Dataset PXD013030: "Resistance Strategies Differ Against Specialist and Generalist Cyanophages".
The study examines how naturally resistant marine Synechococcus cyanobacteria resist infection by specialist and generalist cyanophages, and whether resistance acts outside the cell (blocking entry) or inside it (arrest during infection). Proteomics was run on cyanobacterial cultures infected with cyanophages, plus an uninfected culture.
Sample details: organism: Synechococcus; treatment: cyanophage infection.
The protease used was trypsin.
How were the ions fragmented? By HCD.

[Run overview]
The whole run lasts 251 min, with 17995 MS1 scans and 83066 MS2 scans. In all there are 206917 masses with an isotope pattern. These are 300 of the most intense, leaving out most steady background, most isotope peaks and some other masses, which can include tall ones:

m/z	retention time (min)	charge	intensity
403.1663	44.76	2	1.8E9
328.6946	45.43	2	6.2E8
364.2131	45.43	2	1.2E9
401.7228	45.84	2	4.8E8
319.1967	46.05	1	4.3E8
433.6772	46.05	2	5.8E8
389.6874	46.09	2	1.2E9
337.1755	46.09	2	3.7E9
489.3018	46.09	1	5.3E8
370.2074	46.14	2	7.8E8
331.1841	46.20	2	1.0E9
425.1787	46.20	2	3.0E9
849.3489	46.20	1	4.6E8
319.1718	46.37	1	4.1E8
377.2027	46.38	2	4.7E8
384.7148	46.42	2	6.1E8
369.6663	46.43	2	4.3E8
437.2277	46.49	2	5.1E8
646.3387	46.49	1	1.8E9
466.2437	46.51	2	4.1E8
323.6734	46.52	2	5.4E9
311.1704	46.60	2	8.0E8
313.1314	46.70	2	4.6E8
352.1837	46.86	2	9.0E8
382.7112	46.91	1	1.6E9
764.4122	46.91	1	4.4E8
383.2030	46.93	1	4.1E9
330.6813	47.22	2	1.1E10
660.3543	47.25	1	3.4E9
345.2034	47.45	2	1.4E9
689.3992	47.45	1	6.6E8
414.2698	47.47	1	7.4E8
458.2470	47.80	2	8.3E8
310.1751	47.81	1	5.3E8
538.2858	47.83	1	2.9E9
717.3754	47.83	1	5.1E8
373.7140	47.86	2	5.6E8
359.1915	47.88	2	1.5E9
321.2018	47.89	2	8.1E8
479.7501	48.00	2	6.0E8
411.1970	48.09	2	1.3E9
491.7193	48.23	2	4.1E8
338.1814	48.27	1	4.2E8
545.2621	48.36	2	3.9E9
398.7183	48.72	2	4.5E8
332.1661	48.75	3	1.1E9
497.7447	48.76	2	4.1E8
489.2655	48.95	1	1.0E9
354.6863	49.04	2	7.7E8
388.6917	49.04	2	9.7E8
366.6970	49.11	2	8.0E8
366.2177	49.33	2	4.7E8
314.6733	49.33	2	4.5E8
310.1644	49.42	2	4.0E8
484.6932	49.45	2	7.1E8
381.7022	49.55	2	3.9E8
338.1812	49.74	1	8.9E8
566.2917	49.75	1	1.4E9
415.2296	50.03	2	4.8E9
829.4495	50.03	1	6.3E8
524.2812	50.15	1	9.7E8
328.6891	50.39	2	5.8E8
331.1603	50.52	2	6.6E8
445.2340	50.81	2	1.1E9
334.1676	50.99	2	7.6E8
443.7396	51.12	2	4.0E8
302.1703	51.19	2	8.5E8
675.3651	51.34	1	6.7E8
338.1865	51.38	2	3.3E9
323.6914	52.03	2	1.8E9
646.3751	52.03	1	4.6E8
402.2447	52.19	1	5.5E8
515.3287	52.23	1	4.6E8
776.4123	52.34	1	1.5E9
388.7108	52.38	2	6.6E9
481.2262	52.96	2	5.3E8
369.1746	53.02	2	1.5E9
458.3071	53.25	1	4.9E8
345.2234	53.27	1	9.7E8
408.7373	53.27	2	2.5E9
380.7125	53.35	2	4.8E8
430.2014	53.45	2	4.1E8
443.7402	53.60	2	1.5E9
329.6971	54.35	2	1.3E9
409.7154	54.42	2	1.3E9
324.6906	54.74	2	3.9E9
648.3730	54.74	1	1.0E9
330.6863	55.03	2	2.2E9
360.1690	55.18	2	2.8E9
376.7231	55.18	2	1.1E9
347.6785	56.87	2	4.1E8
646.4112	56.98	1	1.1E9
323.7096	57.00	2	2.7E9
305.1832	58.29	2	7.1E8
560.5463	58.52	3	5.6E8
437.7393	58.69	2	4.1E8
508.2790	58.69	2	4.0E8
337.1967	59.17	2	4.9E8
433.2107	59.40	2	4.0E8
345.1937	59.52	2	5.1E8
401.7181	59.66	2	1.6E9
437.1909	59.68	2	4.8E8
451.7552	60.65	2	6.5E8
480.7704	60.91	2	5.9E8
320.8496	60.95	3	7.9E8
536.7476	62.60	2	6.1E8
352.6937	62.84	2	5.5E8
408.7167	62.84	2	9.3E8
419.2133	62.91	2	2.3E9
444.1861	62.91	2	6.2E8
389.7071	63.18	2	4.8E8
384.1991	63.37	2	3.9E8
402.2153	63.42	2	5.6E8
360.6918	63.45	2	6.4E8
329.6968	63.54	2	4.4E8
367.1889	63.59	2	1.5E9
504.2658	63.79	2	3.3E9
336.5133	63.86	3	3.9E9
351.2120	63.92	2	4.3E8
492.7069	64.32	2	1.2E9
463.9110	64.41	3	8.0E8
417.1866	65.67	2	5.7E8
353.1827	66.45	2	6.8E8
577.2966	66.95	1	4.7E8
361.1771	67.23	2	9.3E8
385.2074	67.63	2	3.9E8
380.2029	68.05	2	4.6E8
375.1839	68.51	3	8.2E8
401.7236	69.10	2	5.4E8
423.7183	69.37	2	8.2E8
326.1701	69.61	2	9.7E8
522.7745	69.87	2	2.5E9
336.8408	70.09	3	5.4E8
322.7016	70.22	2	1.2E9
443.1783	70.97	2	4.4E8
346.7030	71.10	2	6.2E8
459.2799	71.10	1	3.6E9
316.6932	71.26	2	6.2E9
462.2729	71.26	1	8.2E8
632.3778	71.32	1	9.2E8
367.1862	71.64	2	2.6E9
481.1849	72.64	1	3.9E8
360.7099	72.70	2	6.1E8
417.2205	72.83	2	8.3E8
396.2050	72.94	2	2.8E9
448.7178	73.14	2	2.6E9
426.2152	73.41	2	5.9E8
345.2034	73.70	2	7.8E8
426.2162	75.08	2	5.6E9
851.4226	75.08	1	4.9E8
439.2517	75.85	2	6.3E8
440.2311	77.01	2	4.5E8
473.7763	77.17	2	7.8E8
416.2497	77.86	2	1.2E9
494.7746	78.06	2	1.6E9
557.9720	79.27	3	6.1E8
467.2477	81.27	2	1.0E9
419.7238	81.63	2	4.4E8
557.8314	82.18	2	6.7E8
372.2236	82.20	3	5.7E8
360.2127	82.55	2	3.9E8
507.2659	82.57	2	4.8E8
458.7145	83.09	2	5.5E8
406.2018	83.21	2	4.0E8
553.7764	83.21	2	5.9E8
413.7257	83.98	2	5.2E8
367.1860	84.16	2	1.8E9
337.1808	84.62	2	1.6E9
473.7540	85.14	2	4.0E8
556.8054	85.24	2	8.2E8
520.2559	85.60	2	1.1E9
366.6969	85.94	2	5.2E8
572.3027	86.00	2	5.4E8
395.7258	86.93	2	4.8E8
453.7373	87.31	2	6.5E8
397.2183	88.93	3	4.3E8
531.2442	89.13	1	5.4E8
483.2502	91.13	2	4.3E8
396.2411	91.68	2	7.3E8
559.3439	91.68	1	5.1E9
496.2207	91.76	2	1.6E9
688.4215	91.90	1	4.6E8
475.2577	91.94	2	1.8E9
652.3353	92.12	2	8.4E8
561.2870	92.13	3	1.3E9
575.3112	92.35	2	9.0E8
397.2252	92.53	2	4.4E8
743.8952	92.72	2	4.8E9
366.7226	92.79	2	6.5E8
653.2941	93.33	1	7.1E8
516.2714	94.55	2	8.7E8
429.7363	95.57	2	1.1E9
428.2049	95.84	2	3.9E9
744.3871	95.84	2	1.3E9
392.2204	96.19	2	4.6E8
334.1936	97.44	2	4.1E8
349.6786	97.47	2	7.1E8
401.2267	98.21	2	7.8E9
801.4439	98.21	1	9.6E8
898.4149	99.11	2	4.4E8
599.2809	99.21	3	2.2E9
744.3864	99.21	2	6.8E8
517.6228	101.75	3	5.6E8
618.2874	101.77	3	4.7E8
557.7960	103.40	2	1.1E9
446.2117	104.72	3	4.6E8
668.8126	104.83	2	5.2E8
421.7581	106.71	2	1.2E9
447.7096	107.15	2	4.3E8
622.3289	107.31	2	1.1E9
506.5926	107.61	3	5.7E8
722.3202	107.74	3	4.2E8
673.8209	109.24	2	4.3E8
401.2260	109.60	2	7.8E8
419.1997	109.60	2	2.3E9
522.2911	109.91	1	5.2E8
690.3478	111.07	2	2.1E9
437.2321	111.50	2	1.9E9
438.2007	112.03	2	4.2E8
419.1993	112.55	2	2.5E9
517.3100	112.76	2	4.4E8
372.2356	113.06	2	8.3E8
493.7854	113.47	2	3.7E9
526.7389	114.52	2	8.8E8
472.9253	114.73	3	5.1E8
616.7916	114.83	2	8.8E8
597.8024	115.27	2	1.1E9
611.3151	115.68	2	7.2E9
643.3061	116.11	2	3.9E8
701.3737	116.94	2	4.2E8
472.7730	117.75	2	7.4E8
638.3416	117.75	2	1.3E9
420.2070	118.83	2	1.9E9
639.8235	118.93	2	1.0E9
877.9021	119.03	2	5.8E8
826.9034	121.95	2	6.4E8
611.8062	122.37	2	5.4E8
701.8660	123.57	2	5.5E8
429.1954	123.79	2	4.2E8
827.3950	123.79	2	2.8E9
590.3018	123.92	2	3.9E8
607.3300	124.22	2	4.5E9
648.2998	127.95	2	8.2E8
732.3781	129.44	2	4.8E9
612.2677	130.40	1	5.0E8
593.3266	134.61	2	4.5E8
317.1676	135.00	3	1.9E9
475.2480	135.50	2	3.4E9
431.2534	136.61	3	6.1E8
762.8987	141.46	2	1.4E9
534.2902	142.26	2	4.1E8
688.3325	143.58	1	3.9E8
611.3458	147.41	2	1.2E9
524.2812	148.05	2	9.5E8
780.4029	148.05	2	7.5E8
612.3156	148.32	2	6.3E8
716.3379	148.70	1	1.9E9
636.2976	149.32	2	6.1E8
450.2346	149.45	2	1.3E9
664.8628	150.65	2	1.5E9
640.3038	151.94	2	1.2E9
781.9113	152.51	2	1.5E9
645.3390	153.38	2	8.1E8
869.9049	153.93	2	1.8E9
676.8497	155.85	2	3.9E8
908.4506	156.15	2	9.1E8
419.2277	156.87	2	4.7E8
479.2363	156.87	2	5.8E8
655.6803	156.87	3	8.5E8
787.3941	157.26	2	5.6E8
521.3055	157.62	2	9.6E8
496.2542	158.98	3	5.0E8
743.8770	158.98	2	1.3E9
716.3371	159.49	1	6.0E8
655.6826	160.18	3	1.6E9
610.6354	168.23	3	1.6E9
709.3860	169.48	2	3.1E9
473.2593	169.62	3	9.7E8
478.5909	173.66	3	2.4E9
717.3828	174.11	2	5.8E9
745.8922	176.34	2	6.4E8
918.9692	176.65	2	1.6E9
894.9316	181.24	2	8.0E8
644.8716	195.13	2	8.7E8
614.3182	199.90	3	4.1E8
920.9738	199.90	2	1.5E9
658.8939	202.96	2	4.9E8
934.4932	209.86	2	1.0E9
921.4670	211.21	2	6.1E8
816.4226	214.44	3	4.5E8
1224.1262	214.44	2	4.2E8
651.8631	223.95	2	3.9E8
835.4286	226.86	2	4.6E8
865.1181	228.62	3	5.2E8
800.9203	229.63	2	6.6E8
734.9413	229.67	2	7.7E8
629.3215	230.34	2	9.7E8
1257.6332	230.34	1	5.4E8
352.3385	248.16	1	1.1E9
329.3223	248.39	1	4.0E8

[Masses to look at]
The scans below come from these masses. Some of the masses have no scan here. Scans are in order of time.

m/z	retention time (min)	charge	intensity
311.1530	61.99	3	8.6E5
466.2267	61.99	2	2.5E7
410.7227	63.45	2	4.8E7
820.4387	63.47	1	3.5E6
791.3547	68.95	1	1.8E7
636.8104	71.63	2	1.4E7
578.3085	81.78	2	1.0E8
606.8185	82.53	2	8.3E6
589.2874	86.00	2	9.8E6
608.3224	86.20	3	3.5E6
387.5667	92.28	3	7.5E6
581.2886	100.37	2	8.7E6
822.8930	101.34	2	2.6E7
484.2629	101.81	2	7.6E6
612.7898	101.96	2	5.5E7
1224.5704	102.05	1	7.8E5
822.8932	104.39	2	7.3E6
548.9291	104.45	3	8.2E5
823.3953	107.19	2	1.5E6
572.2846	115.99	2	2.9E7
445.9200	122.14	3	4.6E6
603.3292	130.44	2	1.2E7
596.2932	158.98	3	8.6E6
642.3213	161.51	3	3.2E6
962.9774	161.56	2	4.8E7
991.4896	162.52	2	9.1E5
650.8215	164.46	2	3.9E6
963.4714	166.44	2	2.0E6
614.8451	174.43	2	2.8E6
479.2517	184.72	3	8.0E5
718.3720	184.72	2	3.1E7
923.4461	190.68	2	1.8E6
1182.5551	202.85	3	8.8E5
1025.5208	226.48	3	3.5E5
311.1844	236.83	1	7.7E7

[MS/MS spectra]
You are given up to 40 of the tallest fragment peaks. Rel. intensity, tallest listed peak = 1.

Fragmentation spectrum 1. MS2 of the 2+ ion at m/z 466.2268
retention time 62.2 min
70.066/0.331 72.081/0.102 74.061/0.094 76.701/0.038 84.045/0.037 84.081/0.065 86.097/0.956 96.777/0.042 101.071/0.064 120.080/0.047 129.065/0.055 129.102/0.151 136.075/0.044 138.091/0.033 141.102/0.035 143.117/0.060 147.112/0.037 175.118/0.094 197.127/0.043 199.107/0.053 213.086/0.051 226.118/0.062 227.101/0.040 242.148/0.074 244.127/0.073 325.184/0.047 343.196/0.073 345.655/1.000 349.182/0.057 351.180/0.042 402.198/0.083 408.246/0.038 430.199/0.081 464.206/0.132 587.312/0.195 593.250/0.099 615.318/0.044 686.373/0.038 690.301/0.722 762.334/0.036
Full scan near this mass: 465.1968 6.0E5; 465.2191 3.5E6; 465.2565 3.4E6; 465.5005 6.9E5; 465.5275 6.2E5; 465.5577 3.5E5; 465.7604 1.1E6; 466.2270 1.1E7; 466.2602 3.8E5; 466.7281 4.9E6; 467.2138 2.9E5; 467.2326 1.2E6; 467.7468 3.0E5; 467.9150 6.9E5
Annotation: 175.118 y1, 349.182 y3, 464.206 y4, 593.250 y5, 690.301 y6, 345.655 y6++, 402.198 y7++, 129.065 b2, 242.148 b3, 101.071 a2, 199.107 internal-PE-CO, 227.101 internal-PE, 70.066 imm(P), 84.045 imm(E-H2O), 86.097 imm(L/I)
Proposed peptide: GALPEDSSR
Confidence: very strong, 99%

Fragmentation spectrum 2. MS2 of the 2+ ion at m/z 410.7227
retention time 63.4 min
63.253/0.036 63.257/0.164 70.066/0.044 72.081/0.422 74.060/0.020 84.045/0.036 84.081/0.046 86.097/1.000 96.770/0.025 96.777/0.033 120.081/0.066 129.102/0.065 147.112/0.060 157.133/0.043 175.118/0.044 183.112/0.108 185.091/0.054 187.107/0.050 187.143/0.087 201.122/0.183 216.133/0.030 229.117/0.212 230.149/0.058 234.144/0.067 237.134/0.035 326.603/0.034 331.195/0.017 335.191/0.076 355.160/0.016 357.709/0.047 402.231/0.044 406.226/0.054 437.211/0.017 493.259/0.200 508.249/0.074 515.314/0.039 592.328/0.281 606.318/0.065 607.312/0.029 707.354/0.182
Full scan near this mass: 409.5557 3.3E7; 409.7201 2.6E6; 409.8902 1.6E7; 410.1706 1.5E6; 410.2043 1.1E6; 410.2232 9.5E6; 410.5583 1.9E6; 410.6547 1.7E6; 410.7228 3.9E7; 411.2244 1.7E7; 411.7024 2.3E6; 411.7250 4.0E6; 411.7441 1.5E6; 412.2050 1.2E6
Annotation: 147.112 y1, 234.144 y2, 335.191 y3, 406.226 y4, 493.259 y5, 592.328 y6, 707.354 y7, 229.117 b2, 129.102 y1-H2O, 216.133 y2-H2O, 201.122 a2, 187.107 internal-VS, 72.081 imm(V), 74.060 imm(T), 84.081 imm(K-NH3), 86.097 imm(L/I)
Proposed peptide: LDVSATSK
Confidence: very strong, 99%

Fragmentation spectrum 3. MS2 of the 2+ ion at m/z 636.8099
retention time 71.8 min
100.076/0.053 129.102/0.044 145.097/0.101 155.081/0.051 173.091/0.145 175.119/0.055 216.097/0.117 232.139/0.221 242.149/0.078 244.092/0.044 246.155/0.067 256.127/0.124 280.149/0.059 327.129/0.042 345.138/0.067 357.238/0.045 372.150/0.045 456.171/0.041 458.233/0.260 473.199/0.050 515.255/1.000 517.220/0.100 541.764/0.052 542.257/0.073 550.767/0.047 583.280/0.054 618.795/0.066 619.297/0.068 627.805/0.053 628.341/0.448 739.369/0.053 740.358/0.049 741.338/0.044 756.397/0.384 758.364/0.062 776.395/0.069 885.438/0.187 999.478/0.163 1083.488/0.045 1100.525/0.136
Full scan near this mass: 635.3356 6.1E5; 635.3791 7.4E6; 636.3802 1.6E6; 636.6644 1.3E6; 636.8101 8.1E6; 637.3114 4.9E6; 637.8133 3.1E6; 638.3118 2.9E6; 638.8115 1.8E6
Annotation: 175.119 y1, 232.139 y2, 458.233 y4, 515.255 y5, 628.341 y6, 756.397 y7, 885.438 y8, 999.478 y9, 1100.525 y10, 550.767 y10++, 173.091 b2, 517.220 b5, 758.364 b7, 739.369 y7-NH3, 541.764 y10-H2O++, 542.257 y10-NH3++, 155.081 b2-H2O, 256.127 b3-H2O, 740.358 b7-H2O, 741.338 b7-NH3, 145.097 a2, 627.805 precursor-H2O++, 216.097 internal-TN, 242.149 internal-QL, 244.092 internal-NE, 327.129 internal-TNE-H2O, 345.138 internal-TNE, 372.150 internal-NEQ, 473.199 internal-TNEQ
Proposed peptide: ATTNEQLGPEGR
Confidence: very strong, 99%

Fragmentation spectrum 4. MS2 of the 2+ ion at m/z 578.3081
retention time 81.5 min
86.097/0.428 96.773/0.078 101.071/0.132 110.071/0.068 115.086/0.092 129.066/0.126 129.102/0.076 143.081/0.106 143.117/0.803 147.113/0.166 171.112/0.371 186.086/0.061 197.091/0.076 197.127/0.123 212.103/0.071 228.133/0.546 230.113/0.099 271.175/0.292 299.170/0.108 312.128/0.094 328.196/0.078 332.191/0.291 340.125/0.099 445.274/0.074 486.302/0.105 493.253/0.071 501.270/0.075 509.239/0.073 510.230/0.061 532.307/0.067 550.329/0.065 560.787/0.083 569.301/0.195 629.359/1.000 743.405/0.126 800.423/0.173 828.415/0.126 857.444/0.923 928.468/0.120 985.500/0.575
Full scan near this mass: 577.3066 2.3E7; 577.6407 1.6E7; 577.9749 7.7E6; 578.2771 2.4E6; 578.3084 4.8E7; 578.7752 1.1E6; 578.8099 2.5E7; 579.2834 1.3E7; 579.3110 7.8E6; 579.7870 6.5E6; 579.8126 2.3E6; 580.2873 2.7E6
Annotation: 147.113 y1, 332.191 y3, 445.274 y4, 532.307 y5, 629.359 y6, 743.405 y7, 800.423 y8, 857.444 y9, 985.500 y11, 493.253 y11++, 171.112 b2, 228.133 b3, 299.170 b4, 129.102 y1-H2O, 509.239 b7-H2O, 510.230 b7-NH3, 143.117 a2, 271.175 a4, 569.301 precursor-H2O++, 129.066 internal-GA, 186.086 internal-GQ, 212.103 internal-NP, 86.097 imm(L/I), 101.071 imm(Q)
Proposed peptide: GLGAGGNPSIGQK
Confidence: very strong, 99%

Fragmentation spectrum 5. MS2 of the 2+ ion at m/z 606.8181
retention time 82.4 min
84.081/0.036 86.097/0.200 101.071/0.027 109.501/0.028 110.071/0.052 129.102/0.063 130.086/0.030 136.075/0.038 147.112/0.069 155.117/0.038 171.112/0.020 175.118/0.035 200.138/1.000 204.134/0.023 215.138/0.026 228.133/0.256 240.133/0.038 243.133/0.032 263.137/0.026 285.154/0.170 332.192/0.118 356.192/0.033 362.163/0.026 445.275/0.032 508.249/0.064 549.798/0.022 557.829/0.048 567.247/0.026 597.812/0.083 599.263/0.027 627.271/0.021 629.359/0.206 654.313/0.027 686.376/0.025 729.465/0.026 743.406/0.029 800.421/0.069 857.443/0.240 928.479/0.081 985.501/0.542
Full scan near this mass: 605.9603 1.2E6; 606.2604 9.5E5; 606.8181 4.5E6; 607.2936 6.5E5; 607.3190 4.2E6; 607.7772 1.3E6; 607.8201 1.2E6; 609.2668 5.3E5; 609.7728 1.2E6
Relative to scan 4, the neutral mass is about 57.02 Da heavier. Shared peaks include scan 4's y1, y3, y4, y6, y7, y8, y9 and y11. Shifted by that mass: scan 4's b2 to 228.133, b3 to 285.154, b4 to 356.192.
Annotation: 147.112 y1, 332.192 y3, 445.275 y4, 629.359 y6, 743.406 y7, 800.421 y8, 857.443 y9, 928.479 y10, 985.501 y11, 549.798 y12++, 228.133 b2, 285.154 b3, 356.192 b4, 129.102 y1-H2O, 130.086 y1-NH3, 567.247 b7-NH3, 200.138 a2, 597.812 precursor-H2O++, 171.112 internal-LG, 84.081 imm(K-NH3), 86.097 imm(L/I), 101.071 imm(Q)
Proposed peptide: (cam)-GLGAGGNPSIGQK
Confidence: moderate, 75%

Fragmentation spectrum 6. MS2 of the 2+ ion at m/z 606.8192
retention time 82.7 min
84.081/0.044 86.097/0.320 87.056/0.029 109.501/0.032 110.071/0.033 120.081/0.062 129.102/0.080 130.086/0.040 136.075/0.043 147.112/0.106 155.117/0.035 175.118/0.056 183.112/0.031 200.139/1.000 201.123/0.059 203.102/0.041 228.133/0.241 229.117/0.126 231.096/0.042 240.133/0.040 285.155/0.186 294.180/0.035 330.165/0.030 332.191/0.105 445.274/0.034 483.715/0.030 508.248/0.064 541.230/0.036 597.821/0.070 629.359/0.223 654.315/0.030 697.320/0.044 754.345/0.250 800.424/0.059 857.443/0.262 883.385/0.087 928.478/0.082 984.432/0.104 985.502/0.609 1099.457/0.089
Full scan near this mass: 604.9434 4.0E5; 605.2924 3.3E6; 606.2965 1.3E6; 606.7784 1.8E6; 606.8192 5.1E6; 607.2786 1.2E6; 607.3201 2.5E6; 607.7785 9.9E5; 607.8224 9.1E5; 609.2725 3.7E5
Relative to scan 4, this peptide measures about 57.02 Da heavier. Shared peaks include scan 4's y1, y3, y4, y6, y8, y9 and y11. Shifted by that mass: that scan's b2 to 228.133, b3 to 285.155.
Annotation: 147.112 y1, 332.191 y3, 445.274 y4, 629.359 y6, 800.424 y8, 857.443 y9, 928.478 y10, 985.502 y11, 228.133 b2, 285.155 b3, 129.102 y1-H2O, 130.086 y1-NH3, 87.056 a1, 200.139 a2, 183.112 internal-SI-H2O, 201.123 internal-SI, 84.081 imm(K-NH3), 86.097 imm(L/I)
Proposed peptide: (cam)-GLGAGGNPSIGQK
Confidence: moderate, 65%

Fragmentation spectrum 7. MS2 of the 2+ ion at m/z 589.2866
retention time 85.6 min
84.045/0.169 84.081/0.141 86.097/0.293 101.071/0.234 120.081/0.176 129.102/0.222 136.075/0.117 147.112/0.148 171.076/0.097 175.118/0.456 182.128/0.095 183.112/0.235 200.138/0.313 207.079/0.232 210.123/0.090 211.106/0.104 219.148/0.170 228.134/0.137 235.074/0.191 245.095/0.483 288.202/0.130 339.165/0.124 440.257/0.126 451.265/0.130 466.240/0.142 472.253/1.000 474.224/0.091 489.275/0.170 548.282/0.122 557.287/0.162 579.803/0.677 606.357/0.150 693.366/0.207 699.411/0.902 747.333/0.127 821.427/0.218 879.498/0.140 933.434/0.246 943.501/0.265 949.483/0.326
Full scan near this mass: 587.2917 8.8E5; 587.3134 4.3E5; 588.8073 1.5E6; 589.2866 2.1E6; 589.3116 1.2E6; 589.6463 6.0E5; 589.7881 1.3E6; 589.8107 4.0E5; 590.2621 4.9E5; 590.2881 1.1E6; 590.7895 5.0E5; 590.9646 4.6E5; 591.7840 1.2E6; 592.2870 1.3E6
Annotation: 175.118 y1, 489.275 y4, 699.411 y6, 943.501 y8, 472.253 y8++, 235.074 b2, 879.498 y8-CH4SO, 440.257 y8-CH4SO++, 171.076 b2-CH4SO, 207.079 a2, 557.287 precursor-CH4SO++, 84.045 imm(Q-NH3), 86.097 imm(L/I), 101.071 imm(Q)
Proposed peptide: M(ox)SPM(ox)PISVQR
Confidence: strong, 90%

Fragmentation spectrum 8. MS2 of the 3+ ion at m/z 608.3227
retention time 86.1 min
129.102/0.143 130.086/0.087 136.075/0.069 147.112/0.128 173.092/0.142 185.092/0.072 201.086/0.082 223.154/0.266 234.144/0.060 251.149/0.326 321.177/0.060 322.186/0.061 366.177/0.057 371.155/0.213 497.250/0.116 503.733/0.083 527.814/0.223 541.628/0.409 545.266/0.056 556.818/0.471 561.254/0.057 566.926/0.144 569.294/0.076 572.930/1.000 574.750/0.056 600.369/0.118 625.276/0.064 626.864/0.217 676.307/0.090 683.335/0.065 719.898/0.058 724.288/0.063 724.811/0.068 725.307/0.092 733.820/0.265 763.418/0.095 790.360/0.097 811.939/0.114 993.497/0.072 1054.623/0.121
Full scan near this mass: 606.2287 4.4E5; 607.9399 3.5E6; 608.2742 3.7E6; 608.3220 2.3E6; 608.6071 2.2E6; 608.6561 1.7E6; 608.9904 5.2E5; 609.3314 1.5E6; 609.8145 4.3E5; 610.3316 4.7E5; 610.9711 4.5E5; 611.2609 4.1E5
Annotation: 147.112 y1, 600.369 y6, 1054.623 y10, 527.814 y10++, 626.864 y12++, 719.898 y14++, 763.418 y15++, 811.939 y16++, 541.628 y16+++, 201.086 b2, 129.102 y1-H2O, 130.086 y1-NH3, 173.092 a2, 371.155 internal-PSAD
Proposed peptide: AEPSADPTPTAK(cam)PAATLK
Confidence: very weak, 35%

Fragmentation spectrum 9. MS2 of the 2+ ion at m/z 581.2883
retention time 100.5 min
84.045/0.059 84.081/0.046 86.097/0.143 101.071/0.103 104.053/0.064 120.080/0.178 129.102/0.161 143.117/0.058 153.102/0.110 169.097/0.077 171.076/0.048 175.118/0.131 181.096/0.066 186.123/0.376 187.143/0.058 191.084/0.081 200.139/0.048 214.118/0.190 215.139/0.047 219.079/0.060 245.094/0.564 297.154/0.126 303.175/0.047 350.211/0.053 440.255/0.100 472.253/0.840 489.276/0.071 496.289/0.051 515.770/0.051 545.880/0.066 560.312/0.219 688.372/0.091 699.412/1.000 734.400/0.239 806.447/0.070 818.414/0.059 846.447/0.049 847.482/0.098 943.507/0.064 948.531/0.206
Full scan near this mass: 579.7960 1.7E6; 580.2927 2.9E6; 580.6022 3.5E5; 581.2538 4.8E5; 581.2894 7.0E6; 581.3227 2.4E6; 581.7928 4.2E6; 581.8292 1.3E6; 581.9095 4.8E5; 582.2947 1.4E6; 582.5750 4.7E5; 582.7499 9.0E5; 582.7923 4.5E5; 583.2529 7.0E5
Relative to scan 7, the neutral mass is about 16.00 Da lighter. Shared peaks include scan 7's y1, y4, y6, y8 and y8++. Moved by the same mass: scan 7's b2 to 219.079.
Annotation: 175.118 y1, 303.175 y2, 489.276 y4, 699.412 y6, 350.211 y6++, 846.447 y7, 943.507 y8, 472.253 y8++, 515.770 y9++, 219.079 b2, 440.255 y8-CH4SO++, 191.084 a2, 245.094 internal-PM(ox), 84.045 imm(Q-NH3), 86.097 imm(L/I), 101.071 imm(Q), 104.053 imm(M)
Proposed peptide: MSPM(ox)PISVQR
Confidence: very strong, 99%

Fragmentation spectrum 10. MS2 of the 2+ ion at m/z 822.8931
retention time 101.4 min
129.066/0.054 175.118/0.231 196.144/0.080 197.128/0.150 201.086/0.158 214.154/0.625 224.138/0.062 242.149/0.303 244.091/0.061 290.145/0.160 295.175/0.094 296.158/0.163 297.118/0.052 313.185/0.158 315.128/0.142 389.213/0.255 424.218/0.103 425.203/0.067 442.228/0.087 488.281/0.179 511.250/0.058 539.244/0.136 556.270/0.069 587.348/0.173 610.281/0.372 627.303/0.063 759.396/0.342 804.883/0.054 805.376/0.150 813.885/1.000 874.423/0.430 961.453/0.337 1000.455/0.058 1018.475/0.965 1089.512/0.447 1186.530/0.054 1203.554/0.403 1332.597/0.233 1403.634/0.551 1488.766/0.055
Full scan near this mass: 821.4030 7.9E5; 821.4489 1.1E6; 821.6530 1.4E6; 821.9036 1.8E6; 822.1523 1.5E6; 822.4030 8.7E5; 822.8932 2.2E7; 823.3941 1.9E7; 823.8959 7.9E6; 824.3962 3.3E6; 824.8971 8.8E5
Annotation: 175.118 y1, 290.145 y2, 389.213 y3, 488.281 y4, 587.348 y5, 759.396 y7, 874.423 y8, 961.453 y9, 1018.475 y10, 1089.512 y11, 1203.554 y12, 1332.597 y13, 1403.634 y14, 242.149 b2, 313.185 b3, 442.228 b4, 556.270 b5, 627.303 b6, 1186.530 y12-NH3, 224.138 b2-H2O, 295.175 b3-H2O, 296.158 b3-NH3, 424.218 b4-H2O, 425.203 b4-NH3, 539.244 b5-NH3, 610.281 b6-NH3, 214.154 a2, 813.885 precursor-H2O++, 129.066 internal-AG, 201.086 internal-AE, 244.091 internal-EN, 297.118 internal-AEN-H2O, 315.128 internal-AEN
Proposed peptide: QIAENAGSN(deam)GDVVVDR
Confidence: very strong, 99%

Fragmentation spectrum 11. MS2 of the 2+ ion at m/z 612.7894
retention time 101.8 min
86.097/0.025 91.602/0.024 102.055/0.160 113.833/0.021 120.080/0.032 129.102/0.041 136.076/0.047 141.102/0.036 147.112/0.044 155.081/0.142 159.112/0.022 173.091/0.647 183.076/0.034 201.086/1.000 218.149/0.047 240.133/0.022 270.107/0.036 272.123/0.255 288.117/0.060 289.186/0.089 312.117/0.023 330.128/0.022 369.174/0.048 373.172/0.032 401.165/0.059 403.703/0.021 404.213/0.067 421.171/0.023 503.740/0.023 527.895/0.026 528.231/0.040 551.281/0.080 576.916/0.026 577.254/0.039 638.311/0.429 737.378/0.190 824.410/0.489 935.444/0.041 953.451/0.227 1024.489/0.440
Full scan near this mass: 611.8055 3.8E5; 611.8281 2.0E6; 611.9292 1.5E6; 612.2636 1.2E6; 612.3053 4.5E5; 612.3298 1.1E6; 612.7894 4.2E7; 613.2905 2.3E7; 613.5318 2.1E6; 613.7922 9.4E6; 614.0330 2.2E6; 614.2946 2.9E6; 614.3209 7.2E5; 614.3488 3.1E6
Annotation: 147.112 y1, 218.149 y2, 289.186 y3, 404.213 y4, 551.281 y5, 638.311 y6, 737.378 y7, 824.410 y8, 953.451 y9, 1024.489 y10, 201.086 b2, 272.123 b3, 401.165 b4, 129.102 y1-H2O, 403.703 y8-H2O++, 935.444 y9-H2O, 503.740 y10-H2O++, 183.076 b2-H2O, 173.091 a2, 373.172 a4, 270.107 internal-AES-H2O, 288.117 internal-AES, 312.117 internal-EAE-H2O, 330.128 internal-EAE, 421.171 internal-SFDA, 102.055 imm(E), 120.080 imm(F)
Proposed peptide: AEAESVSFDAAK
Confidence: very strong, 99%

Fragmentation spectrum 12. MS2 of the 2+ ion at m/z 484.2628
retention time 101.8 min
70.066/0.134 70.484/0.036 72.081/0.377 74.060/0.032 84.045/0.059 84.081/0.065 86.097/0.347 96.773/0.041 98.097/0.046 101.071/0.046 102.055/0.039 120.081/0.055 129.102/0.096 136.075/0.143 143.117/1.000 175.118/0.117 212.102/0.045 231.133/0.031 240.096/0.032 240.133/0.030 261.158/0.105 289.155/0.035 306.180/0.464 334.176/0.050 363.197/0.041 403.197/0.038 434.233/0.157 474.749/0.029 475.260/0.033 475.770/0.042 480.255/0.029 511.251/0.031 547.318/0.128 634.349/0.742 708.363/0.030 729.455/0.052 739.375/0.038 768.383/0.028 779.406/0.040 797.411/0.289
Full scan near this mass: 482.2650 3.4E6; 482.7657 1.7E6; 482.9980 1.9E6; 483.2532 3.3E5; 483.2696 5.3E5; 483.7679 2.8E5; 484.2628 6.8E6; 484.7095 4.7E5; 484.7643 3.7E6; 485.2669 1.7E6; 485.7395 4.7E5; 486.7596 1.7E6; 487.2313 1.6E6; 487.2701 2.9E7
Annotation: 175.118 y1, 363.197 y3, 434.233 y4, 547.318 y5, 634.349 y6, 797.411 y7, 334.176 b2, 779.406 y7-H2O, 403.197 b3-H2O, 143.117 a1, 306.180 a2, 475.260 precursor-H2O++, 74.060 imm(T), 86.097 imm(L/I), 136.075 imm(Y)
Proposed peptide: (cam)-LYSIASTR
Confidence: strong, 85%

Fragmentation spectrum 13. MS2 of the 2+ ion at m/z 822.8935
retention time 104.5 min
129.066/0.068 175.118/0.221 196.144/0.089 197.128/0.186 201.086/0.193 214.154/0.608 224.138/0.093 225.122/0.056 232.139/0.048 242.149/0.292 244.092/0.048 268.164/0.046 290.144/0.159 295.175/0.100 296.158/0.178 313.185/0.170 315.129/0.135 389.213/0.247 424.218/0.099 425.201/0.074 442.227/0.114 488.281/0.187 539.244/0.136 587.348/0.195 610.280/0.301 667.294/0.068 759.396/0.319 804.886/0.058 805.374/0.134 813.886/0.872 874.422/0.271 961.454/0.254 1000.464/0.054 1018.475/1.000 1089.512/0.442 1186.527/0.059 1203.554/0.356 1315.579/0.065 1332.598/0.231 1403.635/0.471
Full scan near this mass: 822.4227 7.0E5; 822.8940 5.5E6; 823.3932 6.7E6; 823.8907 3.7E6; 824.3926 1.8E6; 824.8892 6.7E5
Same precursor as scan 10, but 3 min later. Shared peaks include that scan's y7, y8, y9, y10, y11, y12, y13 and y14.
Annotation: 175.118 y1, 290.144 y2, 389.213 y3, 488.281 y4, 587.348 y5, 759.396 y7, 874.422 y8, 961.454 y9, 1018.475 y10, 1089.512 y11, 1203.554 y12, 1332.598 y13, 1403.635 y14, 242.149 b2, 313.185 b3, 442.227 b4, 1000.464 y10-H2O, 1186.527 y12-NH3, 1315.579 y13-NH3, 224.138 b2-H2O, 225.122 b2-NH3, 295.175 b3-H2O, 296.158 b3-NH3, 424.218 b4-H2O, 425.201 b4-NH3, 539.244 b5-NH3, 610.280 b6-NH3, 214.154 a2, 813.886 precursor-H2O++, 129.066 internal-AG, 201.086 internal-AE, 244.092 internal-EN, 315.129 internal-AEN
Proposed peptide: QIAENAGSN(deam)GDVVVDR
Confidence: very strong, 99%

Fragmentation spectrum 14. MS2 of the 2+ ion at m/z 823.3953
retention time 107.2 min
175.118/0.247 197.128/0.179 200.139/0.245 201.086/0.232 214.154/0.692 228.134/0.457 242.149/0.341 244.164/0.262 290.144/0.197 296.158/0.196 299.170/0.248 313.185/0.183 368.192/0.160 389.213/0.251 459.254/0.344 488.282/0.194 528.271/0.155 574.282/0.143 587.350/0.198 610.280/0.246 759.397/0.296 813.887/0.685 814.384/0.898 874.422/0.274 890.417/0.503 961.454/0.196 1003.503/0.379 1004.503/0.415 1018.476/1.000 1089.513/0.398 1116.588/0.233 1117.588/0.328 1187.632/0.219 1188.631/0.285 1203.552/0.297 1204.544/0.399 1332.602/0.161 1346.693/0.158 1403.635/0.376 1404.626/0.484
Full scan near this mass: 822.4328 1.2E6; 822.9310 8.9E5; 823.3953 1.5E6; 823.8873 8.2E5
Annotation: 175.118 y1, 290.144 y2, 389.213 y3, 488.282 y4, 587.350 y5, 759.397 y7, 874.422 y8, 961.454 y9, 1018.476 y10, 1089.513 y11, 1203.552 y12, 1332.602 y13, 1403.635 y14, 242.149 b2, 313.185 b3, 296.158 b3-NH3, 610.280 b6-NH3, 214.154 a2, 813.887 precursor-H2O++, 814.384 precursor-NH3++, 201.086 internal-AE
Proposed peptide: QIAENAGSN(deam)GDVVVDR selected as M+1
Confidence: strong, 90%

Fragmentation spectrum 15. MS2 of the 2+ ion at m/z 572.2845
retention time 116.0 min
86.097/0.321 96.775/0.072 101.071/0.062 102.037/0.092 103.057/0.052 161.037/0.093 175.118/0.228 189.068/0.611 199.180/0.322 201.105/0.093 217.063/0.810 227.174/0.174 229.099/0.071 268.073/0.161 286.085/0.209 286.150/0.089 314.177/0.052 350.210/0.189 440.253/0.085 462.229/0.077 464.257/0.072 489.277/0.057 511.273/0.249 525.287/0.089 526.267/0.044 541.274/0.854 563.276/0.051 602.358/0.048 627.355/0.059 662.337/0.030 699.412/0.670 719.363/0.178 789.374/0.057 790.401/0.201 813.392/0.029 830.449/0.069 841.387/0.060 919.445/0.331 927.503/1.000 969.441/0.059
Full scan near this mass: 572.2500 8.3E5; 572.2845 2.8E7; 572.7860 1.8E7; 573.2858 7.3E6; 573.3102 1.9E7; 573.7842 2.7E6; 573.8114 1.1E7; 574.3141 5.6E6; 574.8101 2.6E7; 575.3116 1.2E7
Against scan 9, this peptide measures about 18.01 Da lighter. Shared peaks include that scan's y1, y4, y6 and y6++.
Annotation: 175.118 y1, 489.277 y4, 602.358 y5, 699.412 y6, 350.210 y6++, 830.449 y7, 927.503 y8, 464.257 y8++, 217.063 b2, 841.387 b8, 969.441 b9, 286.150 y2-NH3, 189.068 a2, 813.392 a8, 563.276 precursor-H2O++, 201.105 internal-PM-CO, 229.099 internal-PM, 526.267 internal-PMPIS, 86.097 imm(L/I), 101.071 imm(Q)
Proposed peptide: M(ox)S(-h2o)PMPISVQR
Confidence: strong, 90%

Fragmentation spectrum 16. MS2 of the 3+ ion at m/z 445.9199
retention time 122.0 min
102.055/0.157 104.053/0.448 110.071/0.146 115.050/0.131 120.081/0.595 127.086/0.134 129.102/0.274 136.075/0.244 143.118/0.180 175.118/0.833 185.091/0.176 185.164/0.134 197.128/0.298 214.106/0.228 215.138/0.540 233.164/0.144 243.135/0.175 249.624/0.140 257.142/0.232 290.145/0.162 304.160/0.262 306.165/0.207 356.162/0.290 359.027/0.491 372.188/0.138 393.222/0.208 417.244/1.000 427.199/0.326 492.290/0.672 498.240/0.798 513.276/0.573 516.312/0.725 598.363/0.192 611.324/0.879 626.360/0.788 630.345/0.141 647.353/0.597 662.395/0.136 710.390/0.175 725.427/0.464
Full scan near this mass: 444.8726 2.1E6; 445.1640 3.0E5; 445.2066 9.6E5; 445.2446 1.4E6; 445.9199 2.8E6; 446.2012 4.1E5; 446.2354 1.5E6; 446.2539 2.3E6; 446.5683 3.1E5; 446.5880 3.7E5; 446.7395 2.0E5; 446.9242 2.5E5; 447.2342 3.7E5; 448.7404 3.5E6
Annotation: 175.118 y1, 290.145 y2, 427.199 y3, 214.106 y3++, 498.240 y4, 249.624 y4++, 611.324 y5, 306.165 y5++, 710.390 y6, 513.276 b4, 257.142 b4++, 626.360 b5, 725.427 b6, 598.363 a5, 110.071 imm(H)
Proposed peptide: DRLQLVLAHDR
Confidence: very strong, 99%

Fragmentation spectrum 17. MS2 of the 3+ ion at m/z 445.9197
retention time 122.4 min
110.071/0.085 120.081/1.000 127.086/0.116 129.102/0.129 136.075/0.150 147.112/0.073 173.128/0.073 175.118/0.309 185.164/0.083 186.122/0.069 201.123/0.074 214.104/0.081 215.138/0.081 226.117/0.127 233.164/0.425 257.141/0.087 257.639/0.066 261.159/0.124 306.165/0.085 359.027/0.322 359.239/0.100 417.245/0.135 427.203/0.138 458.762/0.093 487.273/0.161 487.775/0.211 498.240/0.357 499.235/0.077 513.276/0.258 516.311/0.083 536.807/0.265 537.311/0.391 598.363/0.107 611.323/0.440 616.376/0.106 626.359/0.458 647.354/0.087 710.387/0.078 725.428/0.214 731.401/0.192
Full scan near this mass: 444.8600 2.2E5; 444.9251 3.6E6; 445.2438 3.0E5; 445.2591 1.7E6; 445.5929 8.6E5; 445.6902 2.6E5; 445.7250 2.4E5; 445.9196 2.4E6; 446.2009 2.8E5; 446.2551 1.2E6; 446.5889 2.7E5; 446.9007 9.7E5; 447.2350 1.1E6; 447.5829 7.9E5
Same precursor as scan 16 and at about the same time. The peaks in common include that scan's b6, y1, y3, y3++, y4, y5, y5++ and y6.
Annotation: 175.118 y1, 427.203 y3, 214.104 y3++, 498.240 y4, 611.323 y5, 306.165 y5++, 710.387 y6, 513.276 b4, 257.141 b4++, 626.359 b5, 725.428 b6, 598.363 a5, 110.071 imm(H)
Proposed peptide: DRLQLVLAHDR
Confidence: very strong, 99%

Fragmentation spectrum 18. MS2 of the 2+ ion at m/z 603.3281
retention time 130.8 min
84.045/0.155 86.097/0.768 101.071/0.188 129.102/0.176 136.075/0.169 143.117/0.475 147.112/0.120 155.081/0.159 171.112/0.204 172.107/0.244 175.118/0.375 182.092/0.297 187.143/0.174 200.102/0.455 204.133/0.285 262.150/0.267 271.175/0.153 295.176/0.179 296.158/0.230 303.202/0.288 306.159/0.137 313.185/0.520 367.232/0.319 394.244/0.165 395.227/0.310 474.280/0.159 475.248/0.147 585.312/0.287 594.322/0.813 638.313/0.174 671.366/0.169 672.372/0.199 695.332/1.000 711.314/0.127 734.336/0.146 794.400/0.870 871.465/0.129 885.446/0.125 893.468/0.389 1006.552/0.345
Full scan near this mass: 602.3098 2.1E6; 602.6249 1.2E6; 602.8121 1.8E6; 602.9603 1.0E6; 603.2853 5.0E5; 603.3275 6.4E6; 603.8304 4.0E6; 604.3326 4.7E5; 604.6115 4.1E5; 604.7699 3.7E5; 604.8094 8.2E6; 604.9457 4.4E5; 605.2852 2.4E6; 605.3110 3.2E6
Annotation: 147.112 y1, 204.133 y2, 303.202 y3, 475.248 y5, 638.313 y6, 695.332 y7, 794.400 y8, 893.468 y9, 1006.552 y10, 200.102 b2, 313.185 b3, 129.102 y1-H2O, 182.092 b2-H2O, 295.176 b3-H2O, 296.158 b3-NH3, 394.244 b4-H2O, 395.227 b4-NH3, 885.446 b9-H2O, 101.071 a1, 172.107 a2, 594.322 precursor-H2O++, 84.045 imm(Q-NH3), 86.097 imm(L/I), 136.075 imm(Y)
Proposed peptide: QALVVGYGDVGK
Confidence: very strong, 99%

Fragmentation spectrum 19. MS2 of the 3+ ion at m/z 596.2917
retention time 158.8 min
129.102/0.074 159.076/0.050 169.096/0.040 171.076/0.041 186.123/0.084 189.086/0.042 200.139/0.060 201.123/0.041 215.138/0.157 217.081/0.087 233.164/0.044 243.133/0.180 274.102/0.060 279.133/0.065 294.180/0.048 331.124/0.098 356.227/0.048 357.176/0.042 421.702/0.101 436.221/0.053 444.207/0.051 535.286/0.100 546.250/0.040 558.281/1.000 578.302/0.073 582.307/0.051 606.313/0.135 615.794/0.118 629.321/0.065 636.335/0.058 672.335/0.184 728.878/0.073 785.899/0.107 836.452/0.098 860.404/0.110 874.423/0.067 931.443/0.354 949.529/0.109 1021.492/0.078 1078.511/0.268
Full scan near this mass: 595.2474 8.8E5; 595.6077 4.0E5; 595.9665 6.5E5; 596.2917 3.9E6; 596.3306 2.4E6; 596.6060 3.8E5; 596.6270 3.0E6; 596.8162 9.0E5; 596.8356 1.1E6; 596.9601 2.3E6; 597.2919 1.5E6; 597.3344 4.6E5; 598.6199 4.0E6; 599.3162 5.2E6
Annotation: 436.221 y7++, 558.281 y9++, 615.794 y10++, 672.335 y11++, 728.878 y12++, 785.899 y13++, 217.081 b2, 331.124 b3, 444.207 b4, 189.086 a2
Proposed peptide: TDNLLDPFPEEANRR
Confidence: strong, 90%

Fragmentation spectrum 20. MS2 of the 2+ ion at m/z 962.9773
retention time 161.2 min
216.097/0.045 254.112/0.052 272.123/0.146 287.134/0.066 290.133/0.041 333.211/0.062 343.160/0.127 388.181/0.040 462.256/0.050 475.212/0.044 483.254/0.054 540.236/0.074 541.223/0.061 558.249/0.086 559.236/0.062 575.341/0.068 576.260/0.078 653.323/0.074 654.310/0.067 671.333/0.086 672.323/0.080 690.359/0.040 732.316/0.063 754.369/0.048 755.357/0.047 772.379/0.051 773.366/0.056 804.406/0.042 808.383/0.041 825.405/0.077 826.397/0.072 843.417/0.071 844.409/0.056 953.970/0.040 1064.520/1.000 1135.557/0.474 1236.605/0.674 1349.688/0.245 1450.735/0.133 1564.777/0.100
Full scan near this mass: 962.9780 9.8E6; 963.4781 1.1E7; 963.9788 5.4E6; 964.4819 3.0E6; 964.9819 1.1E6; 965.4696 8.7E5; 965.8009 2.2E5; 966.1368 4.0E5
Annotation: 333.211 y3, 462.256 y4, 575.341 y5, 690.359 y6, 804.406 y7, 1064.520 y9, 1135.557 y10, 1236.605 y11, 1349.688 y12, 1450.735 y13, 1564.777 y14, 290.133 b3, 475.212 b5, 576.260 b6, 272.123 b3-H2O, 343.160 b4-H2O, 558.249 b6-H2O, 559.236 b6-NH3, 671.333 b7-H2O, 672.323 b7-NH3, 772.379 b8-H2O, 773.366 b8-NH3, 843.417 b9-H2O, 953.970 precursor-H2O++, 216.097 internal-NT, 287.134 internal-TAN, 388.181 internal-TTAN, 732.316 internal-PYNDLE
Proposed peptide: STTANTLTAPYNDLESVK
Confidence: very strong, 99%

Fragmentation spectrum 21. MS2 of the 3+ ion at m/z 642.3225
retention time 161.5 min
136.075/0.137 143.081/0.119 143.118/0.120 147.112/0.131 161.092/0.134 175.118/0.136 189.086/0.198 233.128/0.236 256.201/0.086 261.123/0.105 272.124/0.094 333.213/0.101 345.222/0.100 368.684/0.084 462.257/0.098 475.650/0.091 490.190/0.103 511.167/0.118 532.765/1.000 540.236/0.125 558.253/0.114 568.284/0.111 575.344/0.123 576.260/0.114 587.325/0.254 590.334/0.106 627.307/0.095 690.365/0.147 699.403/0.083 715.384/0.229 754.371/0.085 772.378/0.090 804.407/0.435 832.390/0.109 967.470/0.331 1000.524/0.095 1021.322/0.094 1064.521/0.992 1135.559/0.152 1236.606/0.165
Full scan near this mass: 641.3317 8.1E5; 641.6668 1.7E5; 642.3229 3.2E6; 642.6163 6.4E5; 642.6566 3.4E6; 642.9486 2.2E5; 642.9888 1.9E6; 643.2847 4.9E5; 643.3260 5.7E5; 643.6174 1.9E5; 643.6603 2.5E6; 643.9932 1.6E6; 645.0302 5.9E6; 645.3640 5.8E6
The same neutral mass as scan 20, in a different charge state and at about the same time. Shared peaks include that scan's b6, y3, y4, y6, y7, y9, y10 and y11.
Annotation: 147.112 y1, 333.213 y3, 462.257 y4, 690.365 y6, 804.407 y7, 967.470 y8, 1064.521 y9, 532.765 y9++, 1135.559 y10, 568.284 y10++, 1236.606 y11, 189.086 b2, 576.260 b6, 272.124 b3-H2O, 558.253 b6-H2O, 772.378 b8-H2O, 161.092 a2, 233.128 internal-PY-CO, 261.123 internal-PY, 490.190 internal-PYND, 136.075 imm(Y)
Proposed peptide: STTANTLTAPYNDLESVK
Confidence: very strong, 99%

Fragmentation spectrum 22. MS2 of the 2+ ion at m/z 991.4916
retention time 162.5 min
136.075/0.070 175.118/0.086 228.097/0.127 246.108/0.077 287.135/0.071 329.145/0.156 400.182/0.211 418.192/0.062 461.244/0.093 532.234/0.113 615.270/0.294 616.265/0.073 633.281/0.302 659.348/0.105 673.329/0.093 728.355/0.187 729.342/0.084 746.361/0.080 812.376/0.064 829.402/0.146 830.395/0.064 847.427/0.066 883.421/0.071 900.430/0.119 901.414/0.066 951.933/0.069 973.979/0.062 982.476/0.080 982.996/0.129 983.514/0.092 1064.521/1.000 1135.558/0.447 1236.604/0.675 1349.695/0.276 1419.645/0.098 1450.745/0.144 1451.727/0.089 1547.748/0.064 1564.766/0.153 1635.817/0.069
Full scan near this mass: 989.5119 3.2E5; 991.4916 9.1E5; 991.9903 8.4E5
Annotation: 1064.521 y9, 1135.558 y10, 1236.604 y11, 1349.695 y12, 1450.745 y13, 1564.766 y14, 1635.817 y15, 246.108 b2, 418.192 b4, 532.234 b5, 633.281 b6, 746.361 b7, 1547.748 y14-NH3, 228.097 b2-H2O, 329.145 b3-H2O, 400.182 b4-H2O, 615.270 b6-H2O, 728.355 b7-H2O, 729.342 b7-NH3, 829.402 b8-H2O, 900.430 b9-H2O, 982.476 precursor-H2O++, 287.135 internal-TAN, 136.075 imm(Y)
Proposed peptide: (cam)-STTANTLTAPYNDLESVK
Confidence: very weak, 30%

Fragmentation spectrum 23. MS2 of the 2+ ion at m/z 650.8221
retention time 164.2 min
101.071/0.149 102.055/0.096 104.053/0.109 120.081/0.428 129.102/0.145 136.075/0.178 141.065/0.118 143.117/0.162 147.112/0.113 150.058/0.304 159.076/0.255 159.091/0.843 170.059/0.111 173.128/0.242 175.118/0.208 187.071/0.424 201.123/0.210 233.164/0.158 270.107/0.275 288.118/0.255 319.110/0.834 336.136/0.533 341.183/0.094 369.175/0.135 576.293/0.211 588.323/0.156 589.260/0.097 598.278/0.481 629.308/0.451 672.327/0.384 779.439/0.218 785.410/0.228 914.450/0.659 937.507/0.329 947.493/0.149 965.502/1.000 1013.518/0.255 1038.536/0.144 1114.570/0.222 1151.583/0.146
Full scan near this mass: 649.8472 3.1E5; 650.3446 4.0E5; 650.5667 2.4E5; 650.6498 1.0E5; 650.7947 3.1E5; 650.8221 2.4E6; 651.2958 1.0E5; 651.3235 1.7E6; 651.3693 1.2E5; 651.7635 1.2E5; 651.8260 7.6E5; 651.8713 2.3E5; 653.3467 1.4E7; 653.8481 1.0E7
Annotation: 150.058 y1, 336.136 y2, 629.308 y5, 785.410 y6, 914.450 y7, 1013.518 y8, 1114.570 y9, 187.071 b2, 288.118 b3, 672.327 b6, 965.502 b9, 1151.583 b10, 576.293 b10++, 270.107 b3-H2O, 369.175 b4-H2O, 947.493 b9-H2O, 159.076 a2, 937.507 a9, 173.128 internal-TV-CO, 201.123 internal-TV, 102.055 imm(E), 104.053 imm(M), 159.091 imm(W)
Proposed peptide: GETVERPPVWM
Confidence: very strong, 99%

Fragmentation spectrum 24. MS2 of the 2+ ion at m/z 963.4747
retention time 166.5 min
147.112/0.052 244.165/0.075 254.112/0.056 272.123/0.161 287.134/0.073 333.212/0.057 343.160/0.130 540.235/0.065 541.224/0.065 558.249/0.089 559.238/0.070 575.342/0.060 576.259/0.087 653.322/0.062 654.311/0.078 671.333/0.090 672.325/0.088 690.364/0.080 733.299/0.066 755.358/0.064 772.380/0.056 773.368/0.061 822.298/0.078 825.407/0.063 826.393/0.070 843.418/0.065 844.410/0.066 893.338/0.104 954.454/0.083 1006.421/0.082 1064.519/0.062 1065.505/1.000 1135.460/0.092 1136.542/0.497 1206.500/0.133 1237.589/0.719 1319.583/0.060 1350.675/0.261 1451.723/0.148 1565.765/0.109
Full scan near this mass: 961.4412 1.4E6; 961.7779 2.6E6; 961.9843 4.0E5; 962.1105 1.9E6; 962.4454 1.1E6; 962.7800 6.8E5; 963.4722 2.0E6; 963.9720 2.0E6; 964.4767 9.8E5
Relative to scan 21, the neutral mass is about 0.99 Da heavier. Shared peaks include that scan's b6, y1, y3 and y6. Moved by the same mass: scan 21's y9 to 1065.505, y10 to 1136.542, y11 to 1237.589.
Annotation: 147.112 y1, 333.212 y3, 575.342 y5, 690.364 y6, 1065.505 y9, 1136.542 y10, 1237.589 y11, 1350.675 y12, 1451.723 y13, 1565.765 y14, 576.259 b6, 272.123 b3-H2O, 343.160 b4-H2O, 558.249 b6-H2O, 559.238 b6-NH3, 671.333 b7-H2O, 772.380 b8-H2O, 773.368 b8-NH3, 843.418 b9-H2O, 954.454 precursor-H2O++, 287.134 internal-TAN, 733.299 internal-PYN(deam)DLE
Proposed peptide: STTANTLTAPYN(deam)DLESVK
Confidence: strong, 95%

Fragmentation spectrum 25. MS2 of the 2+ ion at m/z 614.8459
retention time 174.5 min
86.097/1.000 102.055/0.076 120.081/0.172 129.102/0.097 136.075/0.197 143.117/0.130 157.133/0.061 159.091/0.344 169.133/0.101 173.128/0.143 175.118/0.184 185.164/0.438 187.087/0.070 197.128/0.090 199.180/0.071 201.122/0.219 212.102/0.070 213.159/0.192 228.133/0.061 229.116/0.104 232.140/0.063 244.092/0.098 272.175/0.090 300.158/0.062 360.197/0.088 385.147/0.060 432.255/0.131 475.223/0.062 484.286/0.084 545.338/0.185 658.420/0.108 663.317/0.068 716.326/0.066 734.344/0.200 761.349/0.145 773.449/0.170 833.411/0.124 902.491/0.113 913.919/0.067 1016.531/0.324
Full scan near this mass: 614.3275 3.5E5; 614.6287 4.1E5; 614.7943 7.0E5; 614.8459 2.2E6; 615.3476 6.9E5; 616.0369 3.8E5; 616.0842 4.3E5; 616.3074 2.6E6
Annotation: 175.118 y1, 232.140 y2, 432.255 y4, 545.338 y5, 658.420 y6, 773.449 y7, 902.491 y8, 1016.531 y9, 213.159 b2, 185.164 a2, 173.128 internal-LS-CO, 201.122 internal-LS, 228.133 internal-LN, 229.116 internal-DI, 244.092 internal-NE, 86.097 imm(L/I), 102.055 imm(E)
Proposed peptide: VLNEDILSLGR
Confidence: very strong, 99%

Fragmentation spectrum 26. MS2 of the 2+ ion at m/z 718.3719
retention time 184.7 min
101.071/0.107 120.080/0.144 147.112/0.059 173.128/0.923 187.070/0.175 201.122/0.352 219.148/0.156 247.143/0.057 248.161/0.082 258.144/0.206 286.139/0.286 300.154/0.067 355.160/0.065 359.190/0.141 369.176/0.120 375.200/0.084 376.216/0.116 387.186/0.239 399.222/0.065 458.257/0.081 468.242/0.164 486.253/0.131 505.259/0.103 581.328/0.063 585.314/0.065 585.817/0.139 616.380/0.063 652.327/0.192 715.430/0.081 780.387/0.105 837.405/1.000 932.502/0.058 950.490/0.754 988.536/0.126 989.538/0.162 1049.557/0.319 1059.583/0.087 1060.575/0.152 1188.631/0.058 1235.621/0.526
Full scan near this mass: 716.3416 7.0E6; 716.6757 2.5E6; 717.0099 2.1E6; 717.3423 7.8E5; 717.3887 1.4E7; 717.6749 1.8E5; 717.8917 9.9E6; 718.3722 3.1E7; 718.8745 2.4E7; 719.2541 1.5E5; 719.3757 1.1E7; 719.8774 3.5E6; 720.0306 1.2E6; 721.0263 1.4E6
Annotation: 147.112 y1, 248.161 y2, 376.216 y3, 505.259 y4, 652.327 y5, 780.387 y6, 837.405 y7, 950.490 y8, 1049.557 y9, 1235.621 y11, 201.122 b2, 258.144 b3, 387.186 b4, 486.253 b5, 359.190 y3-NH3, 369.176 b4-H2O, 468.242 b5-H2O, 581.328 b6-H2O, 173.128 a2, 458.257 a5, 187.070 internal-GE, 286.139 internal-GEV, 300.154 internal-IGE, 399.222 internal-IGEV, 101.071 imm(Q), 120.080 imm(F)
Proposed peptide: SIGEVLGQFEQTK
Confidence: very strong, 99%

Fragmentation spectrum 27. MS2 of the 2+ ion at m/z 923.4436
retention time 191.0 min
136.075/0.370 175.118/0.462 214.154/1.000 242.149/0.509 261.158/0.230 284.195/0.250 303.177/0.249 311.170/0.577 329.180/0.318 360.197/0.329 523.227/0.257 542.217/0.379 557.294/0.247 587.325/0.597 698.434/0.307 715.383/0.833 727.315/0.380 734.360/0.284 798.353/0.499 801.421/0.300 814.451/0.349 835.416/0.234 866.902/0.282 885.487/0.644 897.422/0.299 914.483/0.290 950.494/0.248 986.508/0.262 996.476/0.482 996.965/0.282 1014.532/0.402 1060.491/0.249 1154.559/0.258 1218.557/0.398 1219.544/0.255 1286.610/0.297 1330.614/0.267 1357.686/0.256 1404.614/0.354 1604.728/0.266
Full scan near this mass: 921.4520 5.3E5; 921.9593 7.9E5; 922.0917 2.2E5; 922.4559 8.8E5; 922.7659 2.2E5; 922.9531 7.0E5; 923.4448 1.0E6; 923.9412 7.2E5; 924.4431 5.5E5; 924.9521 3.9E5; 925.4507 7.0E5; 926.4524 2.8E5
Annotation: 1286.610 y12, 866.902 y15++, 136.075 imm(Y)
Proposed peptide: LPWYSESVDSTYLTGK
Confidence: weak, 60%

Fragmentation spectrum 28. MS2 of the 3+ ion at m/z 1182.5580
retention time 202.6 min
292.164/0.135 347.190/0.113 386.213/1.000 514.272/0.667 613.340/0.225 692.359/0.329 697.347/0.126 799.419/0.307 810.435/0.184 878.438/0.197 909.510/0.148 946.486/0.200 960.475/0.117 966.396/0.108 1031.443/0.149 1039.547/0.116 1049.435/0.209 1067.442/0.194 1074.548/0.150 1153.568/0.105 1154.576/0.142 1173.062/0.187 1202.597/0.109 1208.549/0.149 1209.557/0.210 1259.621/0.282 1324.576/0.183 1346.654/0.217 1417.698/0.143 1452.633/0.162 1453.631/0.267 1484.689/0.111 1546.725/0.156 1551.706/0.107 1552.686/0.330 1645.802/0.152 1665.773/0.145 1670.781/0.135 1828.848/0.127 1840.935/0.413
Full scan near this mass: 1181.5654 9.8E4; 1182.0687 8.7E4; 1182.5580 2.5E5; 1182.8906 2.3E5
Annotation: 386.213 y3, 514.272 y4, 613.340 y5, 799.419 y6, 946.486 y7, 1074.548 y8, 1202.597 y9, 1259.621 y10, 1346.654 y11, 1417.698 y12, 1546.725 y13, 1645.802 y14, 966.396 b10, 1067.442 b11, 1049.435 b11-H2O
Proposed peptide: AETSSSSSQTTPETGTYAIVEASGQQFWVQPNR selected as M+1
Confidence: strong, 90%

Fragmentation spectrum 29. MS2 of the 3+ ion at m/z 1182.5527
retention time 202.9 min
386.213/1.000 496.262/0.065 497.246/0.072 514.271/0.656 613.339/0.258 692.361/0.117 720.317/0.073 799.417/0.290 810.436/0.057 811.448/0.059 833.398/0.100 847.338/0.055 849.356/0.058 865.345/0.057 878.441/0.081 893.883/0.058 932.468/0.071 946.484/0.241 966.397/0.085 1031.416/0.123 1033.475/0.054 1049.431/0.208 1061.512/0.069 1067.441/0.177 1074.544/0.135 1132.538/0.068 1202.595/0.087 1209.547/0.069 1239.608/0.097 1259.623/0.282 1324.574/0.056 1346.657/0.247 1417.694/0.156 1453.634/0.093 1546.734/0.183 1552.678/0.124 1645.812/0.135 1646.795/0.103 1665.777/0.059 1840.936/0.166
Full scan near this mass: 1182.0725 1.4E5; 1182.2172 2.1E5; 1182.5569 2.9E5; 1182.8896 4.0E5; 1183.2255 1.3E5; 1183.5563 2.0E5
Annotation: 386.213 y3, 514.271 y4, 613.339 y5, 799.417 y6, 946.484 y7, 1074.544 y8, 1202.595 y9, 1259.623 y10, 1346.657 y11, 1417.694 y12, 1546.734 y13, 1645.812 y14, 1239.608 y22++, 865.345 b9, 966.397 b10, 1067.441 b11, 496.262 y4-H2O, 497.246 y4-NH3, 847.338 b9-H2O, 1049.431 b11-H2O
Proposed peptide: AETSSSSSQTTPETGTYAIVEASGQQFWVQPNR selected as M+1
Confidence: very strong, 99%

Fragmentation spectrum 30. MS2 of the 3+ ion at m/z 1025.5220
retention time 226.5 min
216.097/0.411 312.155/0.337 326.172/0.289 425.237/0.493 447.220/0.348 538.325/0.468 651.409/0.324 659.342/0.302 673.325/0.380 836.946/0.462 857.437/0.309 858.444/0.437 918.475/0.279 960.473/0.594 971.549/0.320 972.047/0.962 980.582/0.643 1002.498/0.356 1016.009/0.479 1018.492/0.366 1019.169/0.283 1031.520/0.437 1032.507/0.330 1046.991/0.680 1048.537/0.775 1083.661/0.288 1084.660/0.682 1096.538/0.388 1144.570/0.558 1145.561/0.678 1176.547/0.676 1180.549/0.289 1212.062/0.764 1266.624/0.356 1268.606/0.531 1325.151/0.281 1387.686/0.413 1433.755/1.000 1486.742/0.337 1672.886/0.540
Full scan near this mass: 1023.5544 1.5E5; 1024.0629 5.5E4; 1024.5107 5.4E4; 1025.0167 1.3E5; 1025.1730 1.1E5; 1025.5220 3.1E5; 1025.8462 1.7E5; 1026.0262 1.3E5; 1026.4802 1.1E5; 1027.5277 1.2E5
Annotation: 1048.537 y9, 1018.492 y19++, 1046.991 y20++, 1096.538 y21++, 1176.547 y22++, 1212.062 y23++, 1268.606 y24++, 1325.151 y25++, 326.172 b3, 425.237 b4, 538.325 b5, 651.409 b6, 1031.520 y9-NH3, 1019.169 precursor-H2O+++, 312.155 internal-PDV
Proposed peptide: LPDVLLAC(cam)VGGGSNAM(ox)GLFHPFVQDTSVR selected as M+1
Confidence: strong, 85%

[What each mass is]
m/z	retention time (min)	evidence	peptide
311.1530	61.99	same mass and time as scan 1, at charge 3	GALPEDSSR
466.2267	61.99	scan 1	GALPEDSSR
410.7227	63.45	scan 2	LDVSATSK
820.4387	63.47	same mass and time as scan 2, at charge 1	LDVSATSK
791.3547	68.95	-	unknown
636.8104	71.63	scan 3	ATTNEQLGPEGR
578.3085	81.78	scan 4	GLGAGGNPSIGQK
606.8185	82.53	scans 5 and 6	(cam)-GLGAGGNPSIGQK (uncertain)
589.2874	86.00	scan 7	M(ox)SPM(ox)PISVQR
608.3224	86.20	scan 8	AEPSADPTPTAK(cam)PAATLK (only a guess)
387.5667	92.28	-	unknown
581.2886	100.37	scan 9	MSPM(ox)PISVQR
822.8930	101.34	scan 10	QIAENAGSN(deam)GDVVVDR
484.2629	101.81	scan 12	(cam)-LYSIASTR
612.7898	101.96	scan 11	AEAESVSFDAAK
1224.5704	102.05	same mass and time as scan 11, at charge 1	AEAESVSFDAAK
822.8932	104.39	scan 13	QIAENAGSN(deam)GDVVVDR
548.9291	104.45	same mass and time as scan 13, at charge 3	QIAENAGSN(deam)GDVVVDR
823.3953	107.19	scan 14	QIAENAGSN(deam)GDVVVDR selected as M+1
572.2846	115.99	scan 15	M(ox)S(-h2o)PMPISVQR
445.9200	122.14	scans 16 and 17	DRLQLVLAHDR
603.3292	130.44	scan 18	QALVVGYGDVGK
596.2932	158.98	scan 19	TDNLLDPFPEEANRR
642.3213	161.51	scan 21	STTANTLTAPYNDLESVK
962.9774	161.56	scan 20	STTANTLTAPYNDLESVK
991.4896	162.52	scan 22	(cam)-STTANTLTAPYNDLESVK (only a guess)
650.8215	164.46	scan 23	GETVERPPVWM
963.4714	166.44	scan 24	STTANTLTAPYN(deam)DLESVK
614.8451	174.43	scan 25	VLNEDILSLGR
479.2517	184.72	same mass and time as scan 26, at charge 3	SIGEVLGQFEQTK
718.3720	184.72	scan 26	SIGEVLGQFEQTK
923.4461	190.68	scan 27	LPWYSESVDSTYLTGK (uncertain)
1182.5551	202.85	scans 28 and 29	AETSSSSSQTTPETGTYAIVEASGQQFWVQPNR selected as M+1
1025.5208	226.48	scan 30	LPDVLLAC(cam)VGGGSNAM(ox)GLFHPFVQDTSVR selected as M+1
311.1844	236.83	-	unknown